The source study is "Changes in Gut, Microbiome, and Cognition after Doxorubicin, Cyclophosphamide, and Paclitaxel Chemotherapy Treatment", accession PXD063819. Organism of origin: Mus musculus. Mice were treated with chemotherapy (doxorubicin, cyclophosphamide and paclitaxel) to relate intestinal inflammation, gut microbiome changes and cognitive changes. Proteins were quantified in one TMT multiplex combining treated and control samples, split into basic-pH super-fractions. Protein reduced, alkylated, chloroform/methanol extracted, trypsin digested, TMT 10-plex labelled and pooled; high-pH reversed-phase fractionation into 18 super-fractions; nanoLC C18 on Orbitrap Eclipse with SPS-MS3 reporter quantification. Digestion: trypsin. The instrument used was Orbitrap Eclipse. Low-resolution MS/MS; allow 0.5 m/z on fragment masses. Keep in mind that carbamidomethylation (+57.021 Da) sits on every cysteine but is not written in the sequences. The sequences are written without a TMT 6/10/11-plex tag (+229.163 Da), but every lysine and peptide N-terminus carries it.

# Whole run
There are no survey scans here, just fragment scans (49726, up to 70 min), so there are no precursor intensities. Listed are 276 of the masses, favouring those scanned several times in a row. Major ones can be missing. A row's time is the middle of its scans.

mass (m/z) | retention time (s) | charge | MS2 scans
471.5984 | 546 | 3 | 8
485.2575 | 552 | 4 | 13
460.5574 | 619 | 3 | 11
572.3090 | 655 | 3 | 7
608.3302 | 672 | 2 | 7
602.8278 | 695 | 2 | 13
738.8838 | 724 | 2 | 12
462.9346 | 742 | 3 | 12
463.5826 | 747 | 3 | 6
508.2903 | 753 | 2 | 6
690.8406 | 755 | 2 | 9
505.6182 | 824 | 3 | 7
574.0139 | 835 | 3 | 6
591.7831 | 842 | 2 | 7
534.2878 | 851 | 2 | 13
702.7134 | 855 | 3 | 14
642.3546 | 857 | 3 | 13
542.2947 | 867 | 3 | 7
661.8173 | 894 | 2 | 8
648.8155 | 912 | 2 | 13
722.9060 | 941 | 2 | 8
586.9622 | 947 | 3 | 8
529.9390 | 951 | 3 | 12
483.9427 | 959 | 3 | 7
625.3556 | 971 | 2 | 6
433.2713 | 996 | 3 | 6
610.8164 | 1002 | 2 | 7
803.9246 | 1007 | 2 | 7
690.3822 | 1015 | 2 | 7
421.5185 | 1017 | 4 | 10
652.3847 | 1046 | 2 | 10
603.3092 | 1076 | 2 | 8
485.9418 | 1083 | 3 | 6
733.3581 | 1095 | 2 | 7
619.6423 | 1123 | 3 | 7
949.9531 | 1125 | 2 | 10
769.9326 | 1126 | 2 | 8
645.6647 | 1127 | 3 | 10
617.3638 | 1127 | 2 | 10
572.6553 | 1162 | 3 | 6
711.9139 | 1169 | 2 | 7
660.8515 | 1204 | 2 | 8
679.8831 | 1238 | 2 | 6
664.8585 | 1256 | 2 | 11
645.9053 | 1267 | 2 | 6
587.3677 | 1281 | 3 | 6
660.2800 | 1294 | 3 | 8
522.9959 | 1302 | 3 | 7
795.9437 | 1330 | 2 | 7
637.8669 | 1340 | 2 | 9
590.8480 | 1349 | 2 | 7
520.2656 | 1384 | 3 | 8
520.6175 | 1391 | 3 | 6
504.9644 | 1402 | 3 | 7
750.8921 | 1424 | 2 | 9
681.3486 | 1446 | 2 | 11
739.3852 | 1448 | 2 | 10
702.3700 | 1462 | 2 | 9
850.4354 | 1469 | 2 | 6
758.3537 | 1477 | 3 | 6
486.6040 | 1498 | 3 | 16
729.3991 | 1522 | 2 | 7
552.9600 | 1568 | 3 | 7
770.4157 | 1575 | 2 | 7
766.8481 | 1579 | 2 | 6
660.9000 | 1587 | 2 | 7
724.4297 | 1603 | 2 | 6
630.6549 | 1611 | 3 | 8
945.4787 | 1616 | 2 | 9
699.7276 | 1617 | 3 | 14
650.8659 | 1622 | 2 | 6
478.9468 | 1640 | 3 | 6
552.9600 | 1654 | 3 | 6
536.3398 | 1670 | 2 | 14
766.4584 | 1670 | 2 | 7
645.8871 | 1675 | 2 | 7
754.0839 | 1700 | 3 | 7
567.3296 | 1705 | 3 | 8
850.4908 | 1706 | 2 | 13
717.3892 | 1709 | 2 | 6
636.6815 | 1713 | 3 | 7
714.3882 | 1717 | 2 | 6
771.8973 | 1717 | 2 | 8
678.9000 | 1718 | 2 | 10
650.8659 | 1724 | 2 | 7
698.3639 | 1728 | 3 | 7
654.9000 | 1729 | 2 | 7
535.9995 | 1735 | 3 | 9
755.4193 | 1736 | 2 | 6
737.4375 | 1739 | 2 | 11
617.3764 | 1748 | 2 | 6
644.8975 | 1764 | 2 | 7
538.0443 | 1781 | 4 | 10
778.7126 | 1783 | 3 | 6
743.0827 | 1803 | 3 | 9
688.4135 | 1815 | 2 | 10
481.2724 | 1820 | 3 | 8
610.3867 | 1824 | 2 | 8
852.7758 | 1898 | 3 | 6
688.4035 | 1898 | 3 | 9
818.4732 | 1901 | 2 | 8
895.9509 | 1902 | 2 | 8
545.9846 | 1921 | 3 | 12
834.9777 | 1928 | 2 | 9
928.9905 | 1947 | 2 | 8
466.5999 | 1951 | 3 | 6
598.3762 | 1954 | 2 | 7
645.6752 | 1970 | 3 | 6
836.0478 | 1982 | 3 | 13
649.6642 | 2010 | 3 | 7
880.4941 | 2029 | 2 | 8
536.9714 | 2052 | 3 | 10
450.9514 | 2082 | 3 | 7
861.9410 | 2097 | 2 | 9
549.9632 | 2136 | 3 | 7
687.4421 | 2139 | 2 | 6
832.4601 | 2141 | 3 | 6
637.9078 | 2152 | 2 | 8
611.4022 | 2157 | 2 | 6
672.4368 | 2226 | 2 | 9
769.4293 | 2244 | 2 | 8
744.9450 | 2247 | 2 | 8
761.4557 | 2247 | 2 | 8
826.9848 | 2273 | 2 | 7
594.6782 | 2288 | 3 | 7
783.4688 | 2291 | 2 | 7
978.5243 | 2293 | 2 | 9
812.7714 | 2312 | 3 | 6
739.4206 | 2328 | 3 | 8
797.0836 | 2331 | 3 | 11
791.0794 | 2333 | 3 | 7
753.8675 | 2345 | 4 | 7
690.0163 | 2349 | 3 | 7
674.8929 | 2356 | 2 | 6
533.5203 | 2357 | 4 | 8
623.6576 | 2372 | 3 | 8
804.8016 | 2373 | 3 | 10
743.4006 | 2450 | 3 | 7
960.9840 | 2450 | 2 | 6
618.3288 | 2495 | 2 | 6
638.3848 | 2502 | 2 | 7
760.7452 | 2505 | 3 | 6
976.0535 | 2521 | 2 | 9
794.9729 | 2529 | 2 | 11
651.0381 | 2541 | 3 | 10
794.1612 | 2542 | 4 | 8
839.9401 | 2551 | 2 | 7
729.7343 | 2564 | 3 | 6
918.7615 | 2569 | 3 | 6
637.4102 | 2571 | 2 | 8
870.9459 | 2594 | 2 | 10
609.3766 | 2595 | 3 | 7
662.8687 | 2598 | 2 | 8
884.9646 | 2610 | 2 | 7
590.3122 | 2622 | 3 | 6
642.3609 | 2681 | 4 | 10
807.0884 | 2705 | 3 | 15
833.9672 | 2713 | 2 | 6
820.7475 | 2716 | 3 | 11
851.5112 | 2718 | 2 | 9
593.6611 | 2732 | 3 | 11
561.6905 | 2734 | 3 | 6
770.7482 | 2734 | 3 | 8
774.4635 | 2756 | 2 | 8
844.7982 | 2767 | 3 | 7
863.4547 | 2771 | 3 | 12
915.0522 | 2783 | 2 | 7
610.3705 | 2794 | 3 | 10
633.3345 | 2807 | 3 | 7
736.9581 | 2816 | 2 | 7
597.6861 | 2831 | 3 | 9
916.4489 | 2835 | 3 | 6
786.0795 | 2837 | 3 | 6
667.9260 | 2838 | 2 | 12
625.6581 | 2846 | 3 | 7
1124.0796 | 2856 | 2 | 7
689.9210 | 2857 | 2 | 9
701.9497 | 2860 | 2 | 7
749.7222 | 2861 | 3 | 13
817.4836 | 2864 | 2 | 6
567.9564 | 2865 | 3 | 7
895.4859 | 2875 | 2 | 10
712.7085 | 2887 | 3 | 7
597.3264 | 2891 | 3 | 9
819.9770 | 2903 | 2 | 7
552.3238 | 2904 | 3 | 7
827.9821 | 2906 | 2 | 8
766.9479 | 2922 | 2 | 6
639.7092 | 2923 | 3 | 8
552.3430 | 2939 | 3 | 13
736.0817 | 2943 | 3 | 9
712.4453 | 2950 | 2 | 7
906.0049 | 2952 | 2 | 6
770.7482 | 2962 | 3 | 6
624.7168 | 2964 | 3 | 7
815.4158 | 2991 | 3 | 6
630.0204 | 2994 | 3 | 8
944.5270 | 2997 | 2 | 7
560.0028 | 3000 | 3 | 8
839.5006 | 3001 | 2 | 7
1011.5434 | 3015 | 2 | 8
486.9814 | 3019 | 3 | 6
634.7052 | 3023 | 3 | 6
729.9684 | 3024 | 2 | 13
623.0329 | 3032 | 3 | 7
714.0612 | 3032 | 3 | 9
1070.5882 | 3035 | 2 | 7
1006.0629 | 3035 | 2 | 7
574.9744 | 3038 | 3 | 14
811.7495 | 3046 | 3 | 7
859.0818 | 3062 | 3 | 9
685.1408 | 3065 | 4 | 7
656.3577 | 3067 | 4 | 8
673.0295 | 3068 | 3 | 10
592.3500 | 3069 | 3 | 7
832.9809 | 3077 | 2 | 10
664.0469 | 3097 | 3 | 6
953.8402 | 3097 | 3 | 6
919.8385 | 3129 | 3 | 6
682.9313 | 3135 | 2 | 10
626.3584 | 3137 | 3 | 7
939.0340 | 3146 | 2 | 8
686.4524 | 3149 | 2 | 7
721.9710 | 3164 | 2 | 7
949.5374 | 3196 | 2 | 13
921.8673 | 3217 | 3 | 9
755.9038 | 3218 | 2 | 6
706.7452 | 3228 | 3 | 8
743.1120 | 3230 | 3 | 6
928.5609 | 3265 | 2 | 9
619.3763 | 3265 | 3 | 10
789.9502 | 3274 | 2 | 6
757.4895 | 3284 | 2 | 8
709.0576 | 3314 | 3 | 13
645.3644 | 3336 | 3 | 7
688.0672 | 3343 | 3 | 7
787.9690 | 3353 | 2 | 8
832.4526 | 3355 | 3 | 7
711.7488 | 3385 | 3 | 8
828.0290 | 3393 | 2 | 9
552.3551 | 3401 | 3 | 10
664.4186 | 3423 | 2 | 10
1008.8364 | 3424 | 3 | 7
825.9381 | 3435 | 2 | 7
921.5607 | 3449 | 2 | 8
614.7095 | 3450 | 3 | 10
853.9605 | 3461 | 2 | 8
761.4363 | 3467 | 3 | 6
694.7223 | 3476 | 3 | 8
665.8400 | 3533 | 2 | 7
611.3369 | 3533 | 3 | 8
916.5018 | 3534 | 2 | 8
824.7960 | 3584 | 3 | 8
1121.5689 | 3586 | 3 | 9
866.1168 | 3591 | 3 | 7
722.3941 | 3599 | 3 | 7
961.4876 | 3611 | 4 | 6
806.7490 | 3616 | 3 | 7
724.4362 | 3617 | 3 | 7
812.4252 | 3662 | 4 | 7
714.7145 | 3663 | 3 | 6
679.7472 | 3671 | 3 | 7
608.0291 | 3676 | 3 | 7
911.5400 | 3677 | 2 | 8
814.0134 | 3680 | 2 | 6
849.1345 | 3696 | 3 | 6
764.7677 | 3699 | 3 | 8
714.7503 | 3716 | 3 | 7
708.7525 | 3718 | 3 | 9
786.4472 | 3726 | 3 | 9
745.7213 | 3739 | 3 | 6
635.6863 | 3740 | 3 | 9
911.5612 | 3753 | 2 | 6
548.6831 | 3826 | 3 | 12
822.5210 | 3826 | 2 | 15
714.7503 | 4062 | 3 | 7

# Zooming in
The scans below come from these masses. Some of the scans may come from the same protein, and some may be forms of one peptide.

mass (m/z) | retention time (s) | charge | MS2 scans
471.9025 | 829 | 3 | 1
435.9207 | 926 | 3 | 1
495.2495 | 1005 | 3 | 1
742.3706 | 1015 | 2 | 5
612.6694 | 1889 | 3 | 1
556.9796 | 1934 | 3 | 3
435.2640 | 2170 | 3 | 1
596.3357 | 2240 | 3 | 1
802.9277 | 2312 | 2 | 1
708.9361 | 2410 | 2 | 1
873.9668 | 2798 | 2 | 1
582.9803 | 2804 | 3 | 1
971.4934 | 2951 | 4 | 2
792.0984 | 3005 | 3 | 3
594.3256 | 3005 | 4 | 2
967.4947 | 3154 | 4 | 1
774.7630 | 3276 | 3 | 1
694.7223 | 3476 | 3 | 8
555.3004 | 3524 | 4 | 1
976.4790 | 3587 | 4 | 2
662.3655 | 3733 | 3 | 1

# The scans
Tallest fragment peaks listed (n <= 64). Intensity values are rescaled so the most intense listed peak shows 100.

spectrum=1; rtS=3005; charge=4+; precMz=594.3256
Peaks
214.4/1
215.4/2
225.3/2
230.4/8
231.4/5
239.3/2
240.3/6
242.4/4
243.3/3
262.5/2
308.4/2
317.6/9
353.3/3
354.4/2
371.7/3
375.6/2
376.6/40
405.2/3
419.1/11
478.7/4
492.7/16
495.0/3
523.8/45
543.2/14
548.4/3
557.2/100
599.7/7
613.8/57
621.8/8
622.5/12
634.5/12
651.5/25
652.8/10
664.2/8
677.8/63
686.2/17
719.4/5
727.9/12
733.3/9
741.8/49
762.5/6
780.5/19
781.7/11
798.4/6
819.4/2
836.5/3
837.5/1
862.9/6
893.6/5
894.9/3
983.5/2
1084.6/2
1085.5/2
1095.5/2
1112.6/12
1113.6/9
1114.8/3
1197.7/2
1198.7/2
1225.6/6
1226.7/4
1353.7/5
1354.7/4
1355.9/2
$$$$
Proposed sequence: RFSSEFELQQLEQFK (prob. 99%)
Source protein: Aminopeptidase N (Anpep, P97449)
Identified fragments:
262.5: y2++
376.6: y1
419.1: b5++
492.7: b6++
523.8: y2
557.2: b7++
613.8: b8++
634.5: y3-NH3
651.5: y3
677.8: b9++
733.3: b10-NH3++
741.8: b10++
762.5: y4-H2O
780.5: y4
781.7: y4 iso1
836.5: b5
837.5: b5 iso1
893.6: y5
983.5: b6
1112.6: b7
1113.6: b7 iso1
1225.6: b8
1226.7: b8 iso1
1353.7: b9
1354.7: b9 iso1

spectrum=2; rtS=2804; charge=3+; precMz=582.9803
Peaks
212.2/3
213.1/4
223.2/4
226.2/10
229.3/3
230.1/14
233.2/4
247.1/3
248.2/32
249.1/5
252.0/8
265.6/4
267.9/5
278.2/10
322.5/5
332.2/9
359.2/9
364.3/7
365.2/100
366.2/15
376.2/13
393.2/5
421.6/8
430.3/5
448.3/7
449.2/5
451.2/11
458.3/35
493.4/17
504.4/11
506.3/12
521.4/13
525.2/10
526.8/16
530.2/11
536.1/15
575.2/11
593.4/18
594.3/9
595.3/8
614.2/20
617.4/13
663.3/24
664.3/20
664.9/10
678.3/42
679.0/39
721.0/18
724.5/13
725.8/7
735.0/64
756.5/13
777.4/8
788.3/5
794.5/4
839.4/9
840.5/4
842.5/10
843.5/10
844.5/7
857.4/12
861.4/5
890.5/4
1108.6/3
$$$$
Proposed sequence: YLSYTLNPDYIR (prob. 99%)
Source protein: Aminopeptidase N (Anpep, P97449)
Identified fragments:
226.2: y3++
332.2: y5++
365.2: a1
393.2: b1
451.2: y3
506.3: b2
575.2: b3-H2O
593.4: b3
594.3: b3 iso1
663.3: y5
678.3: y11++
756.5: b4
777.4: y6
839.4: b5-H2O
840.5: b5-H2O iso1
857.4: b5
890.5: y7

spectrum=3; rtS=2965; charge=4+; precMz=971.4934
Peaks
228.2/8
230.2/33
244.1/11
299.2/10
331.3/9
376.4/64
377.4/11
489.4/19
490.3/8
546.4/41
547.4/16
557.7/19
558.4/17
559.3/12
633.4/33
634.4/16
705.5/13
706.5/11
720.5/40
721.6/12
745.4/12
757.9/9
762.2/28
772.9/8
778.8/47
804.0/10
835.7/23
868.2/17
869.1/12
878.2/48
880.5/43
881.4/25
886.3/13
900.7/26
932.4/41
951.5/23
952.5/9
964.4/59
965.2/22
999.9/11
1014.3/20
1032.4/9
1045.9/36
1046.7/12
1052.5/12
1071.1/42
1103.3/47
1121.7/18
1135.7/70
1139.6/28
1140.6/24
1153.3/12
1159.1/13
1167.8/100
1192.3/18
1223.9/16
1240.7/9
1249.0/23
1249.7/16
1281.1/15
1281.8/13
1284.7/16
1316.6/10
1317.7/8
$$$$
Proposed sequence: TNNWVNRPPTLM[+15.9949]EQYNEINAISTACSSGLK (prob. 99%)
Source protein: Aminopeptidase N (Anpep, P97449)
Identified fragments:
331.3: b1
376.4: y1
377.4: y1 iso1
489.4: y2
490.3: y2 iso1
546.4: y3
547.4: y3 iso1
633.4: y4
634.4: y4 iso1
705.5: b10++
720.5: y5
721.6: y5 iso1
745.4: b4
762.2: b11++
835.7: b12++
880.5: y6
881.4: y6 iso1
951.5: y7
952.5: y7 iso1
964.4: b14++
1045.9: b15++
1052.5: y8
1139.6: y9
1140.6: y9 iso1
1223.9: b18++

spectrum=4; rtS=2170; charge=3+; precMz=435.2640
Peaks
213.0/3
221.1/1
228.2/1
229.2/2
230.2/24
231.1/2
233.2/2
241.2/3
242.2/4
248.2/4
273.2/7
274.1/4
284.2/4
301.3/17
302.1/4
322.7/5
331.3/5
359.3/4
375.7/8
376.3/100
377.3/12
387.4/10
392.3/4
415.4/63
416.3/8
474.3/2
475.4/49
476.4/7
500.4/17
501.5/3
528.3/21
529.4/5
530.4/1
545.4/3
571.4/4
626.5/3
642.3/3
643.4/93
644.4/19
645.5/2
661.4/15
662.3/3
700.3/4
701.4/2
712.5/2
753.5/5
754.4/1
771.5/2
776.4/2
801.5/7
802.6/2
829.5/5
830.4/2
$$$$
Proposed sequence: ANIDWVK (prob. 99%)
Source protein: Aminopeptidase N (Anpep, P97449)
Identified fragments:
273.2: a1
301.3: b1
331.3: y3++
359.3: y1-NH3
376.3: y1
377.3: y1 iso1
387.4: a2
415.4: b5++ or b2
475.4: y2
476.4: y2 iso1
500.4: a3
528.3: b3
529.4: b3 iso1
643.4: b4
661.4: y3
662.3: y3 iso1
829.5: b5
830.4: b5 iso1

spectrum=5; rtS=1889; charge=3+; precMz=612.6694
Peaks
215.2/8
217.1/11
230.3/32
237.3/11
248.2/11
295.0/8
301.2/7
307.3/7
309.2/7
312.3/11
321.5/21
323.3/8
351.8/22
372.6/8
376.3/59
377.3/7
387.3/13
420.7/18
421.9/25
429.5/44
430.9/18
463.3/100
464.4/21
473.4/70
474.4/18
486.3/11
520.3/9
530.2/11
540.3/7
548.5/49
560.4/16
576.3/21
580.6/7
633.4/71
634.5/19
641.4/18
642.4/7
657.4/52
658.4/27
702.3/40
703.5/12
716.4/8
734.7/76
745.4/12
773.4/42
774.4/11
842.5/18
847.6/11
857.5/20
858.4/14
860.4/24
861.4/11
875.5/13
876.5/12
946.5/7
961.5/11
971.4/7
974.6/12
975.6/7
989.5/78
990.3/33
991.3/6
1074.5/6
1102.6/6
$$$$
Proposed sequence: ACSPGASEITGLSK (prob. 99%)
Source protein: Three-prime repair exonuclease 1 (Trex1, Q91XB0)
Identified fragments:
301.2: b1
351.8: b5++
376.3: y1
377.3: y1 iso1
387.3: b6++
421.9: b7-H2O++
430.9: b7++
463.3: y2
464.4: y2 iso1
486.3: b8-H2O++
520.3: a3
530.2: b3-H2O
576.3: y3
633.4: y4
634.5: y4 iso1
702.3: b5
703.5: b5 iso1
716.4: y5-H2O
745.4: a6
773.4: b6
774.4: b6 iso1
847.6: y6
860.4: b7
861.4: b7 iso1
971.4: b8-H2O
989.5: b8
990.3: b8 iso1
1102.6: b9

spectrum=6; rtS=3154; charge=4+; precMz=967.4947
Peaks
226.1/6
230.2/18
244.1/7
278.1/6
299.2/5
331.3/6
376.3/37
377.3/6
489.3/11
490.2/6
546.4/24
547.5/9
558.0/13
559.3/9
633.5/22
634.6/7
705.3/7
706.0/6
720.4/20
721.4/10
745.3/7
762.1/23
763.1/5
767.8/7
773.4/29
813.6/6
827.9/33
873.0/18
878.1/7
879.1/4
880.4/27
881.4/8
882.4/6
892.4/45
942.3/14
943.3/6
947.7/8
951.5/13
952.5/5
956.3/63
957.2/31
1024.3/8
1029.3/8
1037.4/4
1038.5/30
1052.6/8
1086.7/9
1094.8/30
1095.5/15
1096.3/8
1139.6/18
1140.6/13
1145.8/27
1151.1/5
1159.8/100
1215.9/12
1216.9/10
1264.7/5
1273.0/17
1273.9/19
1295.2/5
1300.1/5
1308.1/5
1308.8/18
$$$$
Against scan 3, this peptide measures about 15.99 Da lighter. The peaks in common include scan 3's y2, y3, y4, y5, y6, y7, y8 and y9. Shifted by that mass, divided by the ion's charge: scan 3's b12++ to 827.9, b14++ to 956.3, b15++ to 1037.4, b18++ to 1215.9.
Proposed sequence: TNNWVNRPPTLMEQYNEINAISTACSSGLK (prob. 99%)
Source protein: Aminopeptidase N (Anpep, P97449)
Identified fragments:
331.3: b1
376.3: y1
377.3: y1 iso1
489.3: y2
546.4: y3
547.5: y3 iso1
558.0: b7++
559.3: b3
633.5: y4
634.6: y4 iso1
705.3: b10++
720.4: y5
721.4: y5 iso1
745.3: b4
762.1: b11++
827.9: b12++
880.4: y6
881.4: y6 iso1
892.4: b13++
951.5: y7
952.5: y7 iso1
956.3: b14++
1037.4: b15++
1052.6: y8
1094.8: b16++
1139.6: y9
1140.6: y9 iso1
1215.9: b18++
1273.0: b19++
1308.1: b20++
1308.8: b9

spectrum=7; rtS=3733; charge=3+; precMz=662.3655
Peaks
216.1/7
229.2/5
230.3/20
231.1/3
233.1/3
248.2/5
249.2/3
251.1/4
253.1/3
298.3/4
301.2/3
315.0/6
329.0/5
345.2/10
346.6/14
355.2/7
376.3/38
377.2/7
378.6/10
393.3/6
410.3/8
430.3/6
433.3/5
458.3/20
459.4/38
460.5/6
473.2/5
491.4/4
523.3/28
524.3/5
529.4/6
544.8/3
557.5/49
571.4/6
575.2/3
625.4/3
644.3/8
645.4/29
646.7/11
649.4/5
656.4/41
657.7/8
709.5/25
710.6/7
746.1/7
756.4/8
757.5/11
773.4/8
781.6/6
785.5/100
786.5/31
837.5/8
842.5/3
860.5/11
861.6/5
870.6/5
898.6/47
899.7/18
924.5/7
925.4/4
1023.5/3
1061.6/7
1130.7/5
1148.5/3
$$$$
Proposed sequence: DLVVELYSQWM[+15.9949]K (prob. 99%)
Source protein: Aminopeptidase N (Anpep, P97449)
Identified fragments:
345.2: b1
355.2: y3++
376.3: y1
377.2: y1 iso1
430.3: a2
458.3: b2
523.3: y2
524.3: y2 iso1
529.4: a3
557.5: b3
656.4: b4
709.5: y3
710.6: y3 iso1
757.5: a5
785.5: b5
786.5: b5 iso1
837.5: y4
898.6: b6
899.7: b6 iso1
924.5: y5
925.4: y5 iso1
1061.6: b7
1130.7: b8-H2O

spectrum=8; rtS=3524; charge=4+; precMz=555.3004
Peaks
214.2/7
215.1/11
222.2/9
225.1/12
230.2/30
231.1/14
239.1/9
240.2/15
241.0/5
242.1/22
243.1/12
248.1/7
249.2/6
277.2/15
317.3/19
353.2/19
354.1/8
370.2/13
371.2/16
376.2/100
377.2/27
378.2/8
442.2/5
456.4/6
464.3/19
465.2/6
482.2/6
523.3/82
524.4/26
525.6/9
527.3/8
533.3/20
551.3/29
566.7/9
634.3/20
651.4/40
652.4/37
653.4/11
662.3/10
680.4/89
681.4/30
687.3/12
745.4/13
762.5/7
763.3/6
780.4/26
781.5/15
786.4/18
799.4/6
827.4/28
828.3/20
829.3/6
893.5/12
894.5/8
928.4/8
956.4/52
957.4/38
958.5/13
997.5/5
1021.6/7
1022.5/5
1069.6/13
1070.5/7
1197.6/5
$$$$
Relative to scan 1, the neutral mass is about 156.10 Da lighter. Shared peaks include scan 1's y1, y2, y3, y4 and y5. Shifted by that mass: scan 1's b5 to 680.4 (b4 here), b6 to 827.4 (b5 here), b7 to 956.4 (b6 here), b8 to 1069.6 (b7 here), b9 to 1197.6 (b8 here).
Proposed sequence: FSSEFELQQLEQFK (prob. 99%)
Source protein: Aminopeptidase N (Anpep, P97449)
Identified fragments:
376.2: y1
464.3: b2
465.2: b2 iso1
523.3: y2
524.4: y2 iso1
533.3: b3-H2O
551.3: b3
634.3: y3-NH3
651.4: y3
662.3: b4-H2O
680.4: b4
681.4: b4 iso1
687.3: y9-H2O++
762.5: y4-H2O
780.4: y4
781.5: y4 iso1
799.4: a5
827.4: b5
893.5: y5
894.5: y5 iso1
928.4: a6
956.4: b6
957.4: b6 iso1
1021.6: y6
1022.5: y6 iso1
1069.6: b7
1070.5: b7 iso1
1197.6: b8

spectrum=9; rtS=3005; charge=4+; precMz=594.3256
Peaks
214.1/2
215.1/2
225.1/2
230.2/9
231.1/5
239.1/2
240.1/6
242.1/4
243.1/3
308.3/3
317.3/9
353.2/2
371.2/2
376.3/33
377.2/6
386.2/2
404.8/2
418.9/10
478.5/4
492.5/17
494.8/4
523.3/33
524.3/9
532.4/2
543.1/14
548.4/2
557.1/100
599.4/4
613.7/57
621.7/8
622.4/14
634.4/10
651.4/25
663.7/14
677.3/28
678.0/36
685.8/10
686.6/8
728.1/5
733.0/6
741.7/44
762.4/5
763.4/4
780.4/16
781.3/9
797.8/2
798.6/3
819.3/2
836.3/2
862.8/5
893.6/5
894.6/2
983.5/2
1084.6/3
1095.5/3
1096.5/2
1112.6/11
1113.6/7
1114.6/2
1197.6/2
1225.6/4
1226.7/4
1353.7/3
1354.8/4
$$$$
Same precursor as scan 1 and at about the same time. Recurring here: scan 1's b8++, b9, b10++, y1, y2, y3, y4 and y5.
Proposed sequence: RFSSEFELQQLEQFK (prob. 99%)
Source protein: Aminopeptidase N (Anpep, P97449)
Identified fragments:
376.3: y1
377.2: y1 iso1
386.2: b1
418.9: b5++
492.5: b6++
523.3: y2
524.3: y2 iso1
557.1: b7++
613.7: b8++
634.4: y3-NH3
651.4: y3
677.3: b9++
741.7: b10++
762.4: y4-H2O
780.4: y4
781.3: y4 iso1
819.3: b5-NH3
836.3: b5
893.6: y5
894.6: y5 iso1
983.5: b6
1095.5: b7-NH3
1096.5: b7-NH3 iso1
1112.6: b7
1113.6: b7 iso1
1225.6: b8
1226.7: b8 iso1
1353.7: b9
1354.8: b9 iso1

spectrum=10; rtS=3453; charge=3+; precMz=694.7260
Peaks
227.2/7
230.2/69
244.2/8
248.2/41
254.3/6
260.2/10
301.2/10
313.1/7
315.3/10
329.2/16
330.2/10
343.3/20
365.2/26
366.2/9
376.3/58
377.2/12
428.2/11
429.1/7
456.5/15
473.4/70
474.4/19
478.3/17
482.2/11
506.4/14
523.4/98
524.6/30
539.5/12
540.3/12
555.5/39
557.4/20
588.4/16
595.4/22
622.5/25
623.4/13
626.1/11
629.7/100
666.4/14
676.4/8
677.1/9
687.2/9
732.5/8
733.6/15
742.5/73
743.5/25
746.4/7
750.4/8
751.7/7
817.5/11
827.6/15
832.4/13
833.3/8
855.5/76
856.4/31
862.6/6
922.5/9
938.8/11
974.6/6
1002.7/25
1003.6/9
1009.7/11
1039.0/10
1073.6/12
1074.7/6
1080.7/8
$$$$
Proposed sequence: LGNDLLFASGDQVFK (prob. 99%)
Source protein: Macrophage-stimulating protein receptor (Mst1r, Q62190)
Identified fragments:
315.3: a1
343.3: b1
376.3: y1
377.2: y1 iso1
523.4: y2
622.5: y3
623.4: y3 iso1
732.5: y4-H2O
742.5: b5
743.5: b5 iso1
750.4: y4
855.5: b6
856.4: b6 iso1
922.5: y6
974.6: a7
1002.7: b7
1003.6: b7 iso1
1009.7: y7
1073.6: b8
1074.7: b8 iso1
1080.7: y8

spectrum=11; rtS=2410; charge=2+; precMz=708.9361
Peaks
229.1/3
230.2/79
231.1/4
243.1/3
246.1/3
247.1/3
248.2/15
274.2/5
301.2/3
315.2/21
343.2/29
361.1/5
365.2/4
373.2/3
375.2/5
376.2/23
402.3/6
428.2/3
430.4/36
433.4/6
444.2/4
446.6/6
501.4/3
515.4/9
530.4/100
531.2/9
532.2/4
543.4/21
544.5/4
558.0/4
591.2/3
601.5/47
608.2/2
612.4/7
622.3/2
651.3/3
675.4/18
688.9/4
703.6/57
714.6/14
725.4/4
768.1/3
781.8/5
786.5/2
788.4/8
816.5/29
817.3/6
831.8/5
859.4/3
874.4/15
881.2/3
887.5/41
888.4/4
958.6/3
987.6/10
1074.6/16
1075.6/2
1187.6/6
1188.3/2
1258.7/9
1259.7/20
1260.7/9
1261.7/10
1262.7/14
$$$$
Proposed sequence: LSLCIAPGK (prob. 99%)
Source protein: Three-prime repair exonuclease 1 (Trex1, Q91XB0)
Identified fragments:
301.2: y4++
315.2: a1
343.2: b1
376.2: y1
402.3: a2
430.4: b2
433.4: y2
515.4: a3
530.4: y3
531.2: y3 iso1
543.4: b3
544.5: b3 iso1
601.5: y4
675.4: a4
714.6: y5
816.5: b5
817.3: b5 iso1
874.4: y6
887.5: b6
888.4: b6 iso1
987.6: y7
1074.6: y8
1075.6: y8 iso1

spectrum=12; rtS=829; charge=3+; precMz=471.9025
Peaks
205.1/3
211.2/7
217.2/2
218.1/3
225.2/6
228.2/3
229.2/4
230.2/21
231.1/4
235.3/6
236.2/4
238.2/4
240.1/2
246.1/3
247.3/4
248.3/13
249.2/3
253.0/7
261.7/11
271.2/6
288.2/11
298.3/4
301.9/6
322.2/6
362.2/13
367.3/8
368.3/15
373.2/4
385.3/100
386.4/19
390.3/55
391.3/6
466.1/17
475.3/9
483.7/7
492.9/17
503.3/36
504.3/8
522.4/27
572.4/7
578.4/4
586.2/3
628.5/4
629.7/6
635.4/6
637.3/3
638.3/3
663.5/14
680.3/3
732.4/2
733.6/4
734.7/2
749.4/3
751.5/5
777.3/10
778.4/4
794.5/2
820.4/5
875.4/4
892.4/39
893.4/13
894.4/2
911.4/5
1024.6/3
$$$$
Proposed sequence: CLCNDHPIR (prob. 99%)
Source protein: Prolactin-inducible protein homolog (Pip, P02816)
Identified fragments:
261.7: y4++
271.2: y2-NH3
288.2: y2
362.2: a1
367.3: y3-H2O or y6-H2O++
368.3: y3-NH3
385.3: y3
386.4: y3 iso1
390.3: b1
391.3: b1 iso1
466.1: precursor-H2O+++
475.3: a2
503.3: b2
504.3: b2 iso1
522.4: y4
635.4: a3
637.3: y5
663.5: b3
751.5: y6
777.3: b4
778.4: b4 iso1
875.4: b5-NH3
892.4: b5
893.4: b5 iso1
911.4: y7
1024.6: y8

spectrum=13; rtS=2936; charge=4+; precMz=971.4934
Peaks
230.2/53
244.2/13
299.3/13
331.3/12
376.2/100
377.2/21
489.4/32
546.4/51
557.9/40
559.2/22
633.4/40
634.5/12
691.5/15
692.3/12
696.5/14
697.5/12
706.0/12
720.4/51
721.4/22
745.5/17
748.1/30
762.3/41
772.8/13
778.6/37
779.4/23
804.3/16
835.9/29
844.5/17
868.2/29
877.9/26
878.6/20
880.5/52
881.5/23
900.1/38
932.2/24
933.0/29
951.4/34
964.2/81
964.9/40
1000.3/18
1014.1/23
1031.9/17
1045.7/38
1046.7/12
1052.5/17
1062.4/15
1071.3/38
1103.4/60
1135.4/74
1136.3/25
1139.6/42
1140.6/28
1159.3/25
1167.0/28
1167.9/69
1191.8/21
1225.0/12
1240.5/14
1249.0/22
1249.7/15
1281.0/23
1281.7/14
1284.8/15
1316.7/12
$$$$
The same precursor as scan 3 and at about the same time. The peaks in common include scan 3's y2, y3, y4, y5, y6, y7, y8 and y9.
Proposed sequence: TNNWVNRPPTLM[+15.9949]EQYNEINAISTACSSGLK (prob. 99%)
Source protein: Aminopeptidase N (Anpep, P97449)
Identified fragments:
331.3: b1
376.2: y1
377.2: y1 iso1
489.4: y2
546.4: y3
557.9: b7++
559.2: b3
633.4: y4
634.5: y4 iso1
720.4: y5
721.4: y5 iso1
745.5: b4
835.9: b12++
844.5: b5
880.5: y6
881.5: y6 iso1
900.1: b13++
951.4: y7
964.2: b14++
1014.1: y25+++
1045.7: b15++
1052.5: y8
1139.6: y9
1140.6: y9 iso1
1167.0: b17++
1281.0: b19++

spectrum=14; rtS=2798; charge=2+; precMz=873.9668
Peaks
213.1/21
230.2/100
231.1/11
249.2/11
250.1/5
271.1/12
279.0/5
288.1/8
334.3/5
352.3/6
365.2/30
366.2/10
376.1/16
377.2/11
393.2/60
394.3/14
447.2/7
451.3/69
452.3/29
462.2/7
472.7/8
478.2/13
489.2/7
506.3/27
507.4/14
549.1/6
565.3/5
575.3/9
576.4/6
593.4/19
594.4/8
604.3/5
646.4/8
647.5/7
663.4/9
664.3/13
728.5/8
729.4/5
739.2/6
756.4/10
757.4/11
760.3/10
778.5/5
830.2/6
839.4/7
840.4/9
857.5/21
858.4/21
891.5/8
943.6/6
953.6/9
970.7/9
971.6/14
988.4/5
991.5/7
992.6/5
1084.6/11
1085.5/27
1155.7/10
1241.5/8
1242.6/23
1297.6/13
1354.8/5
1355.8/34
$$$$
Same neutral mass as scan 2, in a different charge state and at about the same time. Shared peaks include scan 2's b1, b2, b3, b4, b5, y3 and y5.
Proposed sequence: YLSYTLNPDYIR (prob. 99%)
Source protein: Aminopeptidase N (Anpep, P97449)
Identified fragments:
271.1: y2-NH3
288.1: y2
365.2: a1
393.2: b1
394.3: b1 iso1
451.3: y3
452.3: y3 iso1
478.2: a2
506.3: b2
565.3: a3
575.3: b3-H2O
593.4: b3
594.4: b3 iso1
646.4: y5-NH3
663.4: y5
728.5: a4
756.4: b4
760.3: y6-NH3
839.4: b5-H2O
840.4: b5-NH3
857.5: b5
970.7: b6
991.5: y8
992.6: y8 iso1
1084.6: b7
1241.5: y10
1354.8: y11

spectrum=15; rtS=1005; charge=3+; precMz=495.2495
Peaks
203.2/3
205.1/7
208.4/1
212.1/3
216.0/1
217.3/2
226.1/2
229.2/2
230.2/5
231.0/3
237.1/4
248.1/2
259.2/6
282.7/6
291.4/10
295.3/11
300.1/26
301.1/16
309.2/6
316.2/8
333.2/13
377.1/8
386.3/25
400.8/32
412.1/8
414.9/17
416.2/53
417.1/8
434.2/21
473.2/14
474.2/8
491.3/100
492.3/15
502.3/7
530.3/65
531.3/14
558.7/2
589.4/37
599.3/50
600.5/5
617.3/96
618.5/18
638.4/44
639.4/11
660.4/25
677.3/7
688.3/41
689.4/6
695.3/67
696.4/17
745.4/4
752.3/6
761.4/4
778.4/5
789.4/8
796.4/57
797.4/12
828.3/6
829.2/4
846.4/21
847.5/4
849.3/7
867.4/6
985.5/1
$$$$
Proposed sequence: ADNSATGFGTGTR (prob. 99%)
Source protein: Aminopeptidase N (Anpep, P97449)
Identified fragments:
259.2: y2-NH3
316.2: y3-NH3
333.2: y3
386.3: b6-H2O++
414.9: b7-H2O++
416.2: b2
417.1: b2 iso1
434.2: y4
473.2: y5-H2O
491.3: y5
492.3: y5 iso1
502.3: a3
530.3: b3
531.3: b3 iso1
589.4: a4
599.3: b4-H2O
600.5: b4-H2O iso1
617.3: b4
618.5: b4 iso1
638.4: y6
639.4: y6 iso1
660.4: a5
677.3: y7-H2O
688.3: b5
689.4: b5 iso1
695.3: y7
696.4: y7 iso1
778.4: y8-H2O
789.4: b6
796.4: y8
797.4: y8 iso1
846.4: b7
847.5: b7 iso1
867.4: y9

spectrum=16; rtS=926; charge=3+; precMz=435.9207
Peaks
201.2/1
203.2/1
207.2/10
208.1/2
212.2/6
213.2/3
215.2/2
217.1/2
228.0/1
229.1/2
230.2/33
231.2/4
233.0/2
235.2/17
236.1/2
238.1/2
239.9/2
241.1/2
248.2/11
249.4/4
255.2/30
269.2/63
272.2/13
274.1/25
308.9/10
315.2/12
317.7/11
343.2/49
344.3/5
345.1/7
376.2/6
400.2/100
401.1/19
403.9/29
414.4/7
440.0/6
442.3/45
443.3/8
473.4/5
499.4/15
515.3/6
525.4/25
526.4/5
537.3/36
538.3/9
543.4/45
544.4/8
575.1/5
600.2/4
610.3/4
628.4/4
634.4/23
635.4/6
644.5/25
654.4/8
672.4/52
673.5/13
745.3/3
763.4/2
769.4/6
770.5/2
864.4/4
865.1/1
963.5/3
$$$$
Proposed sequence: LVTEPHGAPR (prob. 99%)
Source protein: Zinc finger protein ZFPM1 (Zfpm1, O35615)
Identified fragments:
255.2: y7+++ or y2-NH3
269.2: y5++
272.2: y2
315.2: a1
317.7: y6++
343.2: y3 or b1
376.2: b5-H2O++
400.2: y4
401.1: y4 iso1
414.4: a2
442.3: b2
443.3: b2 iso1
515.3: a3
525.4: b3-H2O
526.4: b3-H2O iso1
537.3: y5
538.3: y5 iso1
543.4: b3
544.4: b3 iso1
634.4: y6
635.4: y6 iso1
654.4: b4-H2O
672.4: b4
673.5: b4 iso1
745.3: y7-H2O
763.4: y7
769.4: b5
770.5: b5 iso1
864.4: y8

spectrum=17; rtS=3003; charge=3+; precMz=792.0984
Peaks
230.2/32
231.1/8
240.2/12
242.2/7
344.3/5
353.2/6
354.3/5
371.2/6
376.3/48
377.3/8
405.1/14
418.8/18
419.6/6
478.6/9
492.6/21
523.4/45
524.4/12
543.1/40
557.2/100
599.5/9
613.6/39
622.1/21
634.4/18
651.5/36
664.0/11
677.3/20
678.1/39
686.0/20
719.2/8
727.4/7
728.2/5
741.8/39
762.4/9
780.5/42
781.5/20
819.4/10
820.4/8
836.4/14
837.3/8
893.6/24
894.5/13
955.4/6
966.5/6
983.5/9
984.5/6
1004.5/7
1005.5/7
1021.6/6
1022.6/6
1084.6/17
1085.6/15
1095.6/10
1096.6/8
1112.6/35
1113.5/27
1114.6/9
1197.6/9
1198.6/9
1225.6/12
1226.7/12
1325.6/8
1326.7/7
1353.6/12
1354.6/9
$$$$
The same neutral mass as scan 1, in a different charge state and at about the same time. Recurring here: that scan's b8++, b9, b10++, y1, y2, y3, y4 and y5.
Proposed sequence: RFSSEFELQQLEQFK (prob. 99%)
Source protein: Aminopeptidase N (Anpep, P97449)
Identified fragments:
376.3: y1
377.3: y1 iso1
418.8: b5++
492.6: b6++
523.4: y2
524.4: y2 iso1
557.2: b7++
613.6: b8++
634.4: y3-NH3
651.5: y3
677.3: b9++
741.8: b10++
762.4: y4-H2O
780.5: y4
781.5: y4 iso1
819.4: b5-NH3
836.4: b5
837.3: b5 iso1
893.6: y5
894.5: y5 iso1
966.5: b6-NH3
983.5: b6
984.5: b6 iso1
1004.5: y6-NH3
1021.6: y6
1095.6: b7-NH3
1096.6: b7-NH3 iso1
1112.6: b7
1113.5: b7 iso1
1225.6: b8
1353.6: b9
1354.6: b9 iso1

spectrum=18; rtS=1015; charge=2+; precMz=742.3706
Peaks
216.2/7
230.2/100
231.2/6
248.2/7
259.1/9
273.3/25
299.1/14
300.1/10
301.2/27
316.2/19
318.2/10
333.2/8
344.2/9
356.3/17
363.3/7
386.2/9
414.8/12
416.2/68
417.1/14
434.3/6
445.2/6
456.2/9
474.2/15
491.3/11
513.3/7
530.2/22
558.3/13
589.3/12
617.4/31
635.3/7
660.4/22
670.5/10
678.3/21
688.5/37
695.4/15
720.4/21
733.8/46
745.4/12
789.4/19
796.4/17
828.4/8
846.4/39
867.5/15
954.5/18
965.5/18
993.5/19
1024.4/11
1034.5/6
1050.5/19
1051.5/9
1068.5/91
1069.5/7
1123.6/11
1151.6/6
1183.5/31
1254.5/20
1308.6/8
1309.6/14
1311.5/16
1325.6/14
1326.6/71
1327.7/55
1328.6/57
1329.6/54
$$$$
Same neutral mass as scan 15, at another charge and at about the same time. The peaks in common include that scan's b5, b6, b7, y3, y5, y7, y8 and y9.
Proposed sequence: ADNSATGFGTGTR (prob. 99%)
Source protein: Aminopeptidase N (Anpep, P97449)
Identified fragments:
259.1: y2-NH3
273.3: a1
301.2: b1
316.2: y3-NH3
333.2: y3
416.2: b2
417.1: b2 iso1
474.2: y5-NH3
491.3: y5
513.3: b3-NH3
530.2: b3
589.3: a4
617.4: b4
660.4: a5
678.3: y7-NH3
688.5: b5
695.4: y7
733.8: precursor-H2O++
789.4: b6
796.4: y8
828.4: b7-H2O
846.4: b7
867.5: y9
954.5: y10
965.5: a8
993.5: b8
1050.5: b9
1068.5: y11
1069.5: y11 iso1
1151.6: b10
1183.5: y12
1309.6: b12

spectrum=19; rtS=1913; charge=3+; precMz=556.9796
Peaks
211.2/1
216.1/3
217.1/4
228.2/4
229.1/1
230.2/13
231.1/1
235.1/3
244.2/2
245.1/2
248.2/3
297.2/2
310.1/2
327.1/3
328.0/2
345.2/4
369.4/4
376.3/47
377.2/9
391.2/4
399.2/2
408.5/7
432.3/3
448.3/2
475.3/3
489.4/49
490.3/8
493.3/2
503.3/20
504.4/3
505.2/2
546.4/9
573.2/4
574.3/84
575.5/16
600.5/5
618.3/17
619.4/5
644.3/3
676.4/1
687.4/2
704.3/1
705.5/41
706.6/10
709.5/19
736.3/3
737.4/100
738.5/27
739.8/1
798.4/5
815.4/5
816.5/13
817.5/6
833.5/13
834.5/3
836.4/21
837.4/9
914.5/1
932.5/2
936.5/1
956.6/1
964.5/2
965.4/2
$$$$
Proposed sequence: SM[+15.9949]LATSSQELK (prob. 55%) / SM[+15.9949]LATSQSELK (prob. 10%) / NSHHFENVVK (prob. 5%) / none of these (prob. 30%)
Source protein: Myelin transcription factor 1-like protein (Myt1l, P97500), if the peptide is right
Identified fragments (first sequence):
376.3: y1
377.2: y1 iso1
489.4: y2
490.3: y2 iso1
600.5: y3-H2O
618.3: y3
619.4: y3 iso1
816.5: y5-NH3
817.5: y5-NH3 iso1
833.5: y5
834.5: y5 iso1
836.4: b6
837.4: b6 iso1

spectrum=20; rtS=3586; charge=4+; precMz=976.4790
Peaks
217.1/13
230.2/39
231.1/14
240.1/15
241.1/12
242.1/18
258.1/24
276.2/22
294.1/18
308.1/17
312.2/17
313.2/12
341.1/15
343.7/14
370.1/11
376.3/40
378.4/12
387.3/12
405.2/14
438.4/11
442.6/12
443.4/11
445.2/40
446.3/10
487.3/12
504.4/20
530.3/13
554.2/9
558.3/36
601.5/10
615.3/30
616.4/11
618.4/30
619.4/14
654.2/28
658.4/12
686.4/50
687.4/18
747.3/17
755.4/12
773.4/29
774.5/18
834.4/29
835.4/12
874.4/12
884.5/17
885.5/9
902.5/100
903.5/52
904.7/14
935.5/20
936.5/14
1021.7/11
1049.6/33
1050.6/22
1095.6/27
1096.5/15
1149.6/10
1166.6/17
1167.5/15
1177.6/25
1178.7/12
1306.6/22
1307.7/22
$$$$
Proposed sequence: SQIGASEFQEFCPTILQQLDSQACTSENQK (prob. 99%)
Source protein: Metal cation symporter ZIP14 (Slc39a14, Q75N73)
Identified fragments:
376.3: y1
445.2: b2
446.3: b2 iso1
487.3: y2-NH3
504.4: y2
530.3: a3
558.3: b3
615.3: b4
616.4: b4 iso1
618.4: y3
619.4: y3 iso1
658.4: a5
686.4: b5
687.4: b5 iso1
747.3: y4
755.4: b6-H2O
773.4: b6
774.5: b6 iso1
834.4: y5
835.4: y5 iso1
884.5: b7-H2O
902.5: b7
903.5: b7 iso1
935.5: y6
936.5: y6 iso1
1049.6: b8
1050.6: b8 iso1
1095.6: y7
1096.5: y7 iso1
1149.6: a9 or y8-NH3
1166.6: y8
1167.5: y8 iso1
1177.6: b9
1178.7: b9 iso1
1306.6: b10
1307.7: b10 iso1

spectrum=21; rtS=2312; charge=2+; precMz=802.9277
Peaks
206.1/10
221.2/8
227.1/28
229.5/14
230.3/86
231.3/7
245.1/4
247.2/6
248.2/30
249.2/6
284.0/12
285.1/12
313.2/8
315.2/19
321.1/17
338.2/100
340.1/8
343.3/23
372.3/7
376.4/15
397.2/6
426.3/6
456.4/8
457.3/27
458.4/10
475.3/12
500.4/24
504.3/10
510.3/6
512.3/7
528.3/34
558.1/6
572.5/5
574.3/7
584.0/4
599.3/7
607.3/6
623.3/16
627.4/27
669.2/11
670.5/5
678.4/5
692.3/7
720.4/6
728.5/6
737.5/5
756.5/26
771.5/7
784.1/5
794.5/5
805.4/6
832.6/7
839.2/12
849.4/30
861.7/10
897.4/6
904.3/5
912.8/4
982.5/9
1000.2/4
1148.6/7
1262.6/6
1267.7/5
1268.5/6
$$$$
Proposed sequence: LNAVEPEIGDYR (prob. 99%)
Source protein: Macrophage-stimulating protein receptor (Mst1r, Q62190)
Identified fragments:
315.2: a1
321.1: y2-NH3
338.2: y2
343.3: b1
457.3: b2
458.4: b2 iso1
500.4: a3
528.3: b3
623.3: y5
627.4: b4
728.5: a5
756.5: b5
849.4: y7
982.5: b7
1148.6: y10
1262.6: y11
1267.7: b10

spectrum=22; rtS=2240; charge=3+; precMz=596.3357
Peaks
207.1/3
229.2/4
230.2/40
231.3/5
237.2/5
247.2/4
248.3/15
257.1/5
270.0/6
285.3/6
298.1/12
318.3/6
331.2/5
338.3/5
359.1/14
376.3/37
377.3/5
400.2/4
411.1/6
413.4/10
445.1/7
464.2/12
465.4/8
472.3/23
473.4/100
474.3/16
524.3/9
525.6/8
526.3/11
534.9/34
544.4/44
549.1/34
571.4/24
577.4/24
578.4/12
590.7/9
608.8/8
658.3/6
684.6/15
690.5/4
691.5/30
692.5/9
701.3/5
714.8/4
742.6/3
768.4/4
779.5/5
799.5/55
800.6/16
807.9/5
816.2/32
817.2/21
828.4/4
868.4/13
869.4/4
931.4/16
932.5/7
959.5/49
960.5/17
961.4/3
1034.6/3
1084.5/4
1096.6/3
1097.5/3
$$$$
Proposed sequence: ELVLDCHFAPK (prob. 99%)
Source protein: Macrophage-stimulating protein receptor (Mst1r, Q62190)
Identified fragments:
331.2: a1
359.1: b1
376.3: y1
377.3: y1 iso1
472.3: b2
473.4: y2
474.3: y2 iso1
526.3: y3-H2O
544.4: y3
549.1: b7++
571.4: b3
590.7: precursor-H2O+++
608.8: y8++
684.6: b4
691.5: y4
692.5: y4 iso1
799.5: b5
800.6: b5 iso1
828.4: y5
959.5: b6
960.5: b6 iso1
1096.6: b7
1097.5: b7 iso1

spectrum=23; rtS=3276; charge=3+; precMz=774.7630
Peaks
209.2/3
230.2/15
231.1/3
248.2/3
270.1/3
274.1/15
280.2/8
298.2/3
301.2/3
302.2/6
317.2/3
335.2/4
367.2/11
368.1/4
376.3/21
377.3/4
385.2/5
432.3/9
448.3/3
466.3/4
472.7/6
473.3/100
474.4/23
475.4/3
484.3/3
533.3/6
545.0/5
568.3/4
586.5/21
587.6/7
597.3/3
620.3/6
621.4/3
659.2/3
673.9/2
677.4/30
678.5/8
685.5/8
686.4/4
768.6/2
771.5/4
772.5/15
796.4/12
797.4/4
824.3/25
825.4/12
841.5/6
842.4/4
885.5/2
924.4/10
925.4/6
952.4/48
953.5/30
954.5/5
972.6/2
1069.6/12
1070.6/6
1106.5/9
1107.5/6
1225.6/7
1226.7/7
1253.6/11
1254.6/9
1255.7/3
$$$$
Proposed sequence: SDTSGFQPGFPSLSVLPK (prob. 99%)
Source protein: Macrophage-stimulating protein receptor (Mst1r, Q62190)
Identified fragments:
317.2: b1
376.3: y1
377.3: y1 iso1
432.3: b2
473.3: y2
474.4: y2 iso1
533.3: b3
586.5: y3
587.6: y3 iso1
620.3: b4
621.4: b4 iso1
677.4: b5
678.5: b5 iso1
685.5: y4
686.4: y4 iso1
772.5: y5
796.4: a6
824.3: b6
825.4: b6 iso1
885.5: y6
924.4: a7
952.4: b7
953.5: b7 iso1
972.6: y7
1069.6: y8
1070.6: y8 iso1
1106.5: b9
1107.5: b9 iso1
1253.6: b10
1254.6: b10 iso1

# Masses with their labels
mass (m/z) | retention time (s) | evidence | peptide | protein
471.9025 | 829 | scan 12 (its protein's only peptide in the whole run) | CLCNDHPIR | Pip (rests on one peptide)
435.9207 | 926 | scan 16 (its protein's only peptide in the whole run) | LVTEPHGAPR | Zfpm1 (rests on one peptide)
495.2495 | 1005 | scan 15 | ADNSATGFGTGTR | Anpep
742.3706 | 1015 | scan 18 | ADNSATGFGTGTR | Anpep
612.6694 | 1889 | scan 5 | ACSPGASEITGLSK | Trex1
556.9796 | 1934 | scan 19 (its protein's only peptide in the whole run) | SM[+15.9949]LATSSQELK (uncertain) | Myt1l, if the peptide is right (rests on one peptide)
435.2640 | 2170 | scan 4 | ANIDWVK | Anpep
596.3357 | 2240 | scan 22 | ELVLDCHFAPK | Mst1r
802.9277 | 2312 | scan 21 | LNAVEPEIGDYR | Mst1r
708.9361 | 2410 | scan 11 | LSLCIAPGK | Trex1
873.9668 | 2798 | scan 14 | YLSYTLNPDYIR | Anpep
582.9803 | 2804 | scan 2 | YLSYTLNPDYIR | Anpep
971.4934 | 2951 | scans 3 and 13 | TNNWVNRPPTLM[+15.9949]EQYNEINAISTACSSGLK | Anpep
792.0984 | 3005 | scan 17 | RFSSEFELQQLEQFK | Anpep
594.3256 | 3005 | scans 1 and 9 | RFSSEFELQQLEQFK | Anpep
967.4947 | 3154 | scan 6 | TNNWVNRPPTLMEQYNEINAISTACSSGLK | Anpep
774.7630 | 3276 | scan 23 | SDTSGFQPGFPSLSVLPK | Mst1r
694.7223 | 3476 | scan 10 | LGNDLLFASGDQVFK | Mst1r
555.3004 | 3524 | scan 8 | FSSEFELQQLEQFK | Anpep
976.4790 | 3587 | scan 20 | SQIGASEFQEFCPTILQQLDSQACTSENQK | Slc39a14
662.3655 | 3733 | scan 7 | DLVVELYSQWM[+15.9949]K | Anpep

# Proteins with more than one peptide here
- Scans 1, 2, 3, 4, 6, 7, 8, 9, 13, 14, 15, 17 and 18: 7 peptides of Aminopeptidase N (Anpep, P97449). These scans cover residues 736-765, 769-780, 843-854, 907-934 and 945-951 of its 966 residues.
- Scans 5 and 11: 2 peptides of Three-prime repair exonuclease 1 (Trex1, Q91XB0). These scans cover residues 67-89 of its 314 residues.
- Scans 10, 21, 22 and 23: 4 peptides of Macrophage-stimulating protein receptor (Mst1r, Q62190). These scans cover residues 224-241, 284-306 and 507-521 of its 1378 residues.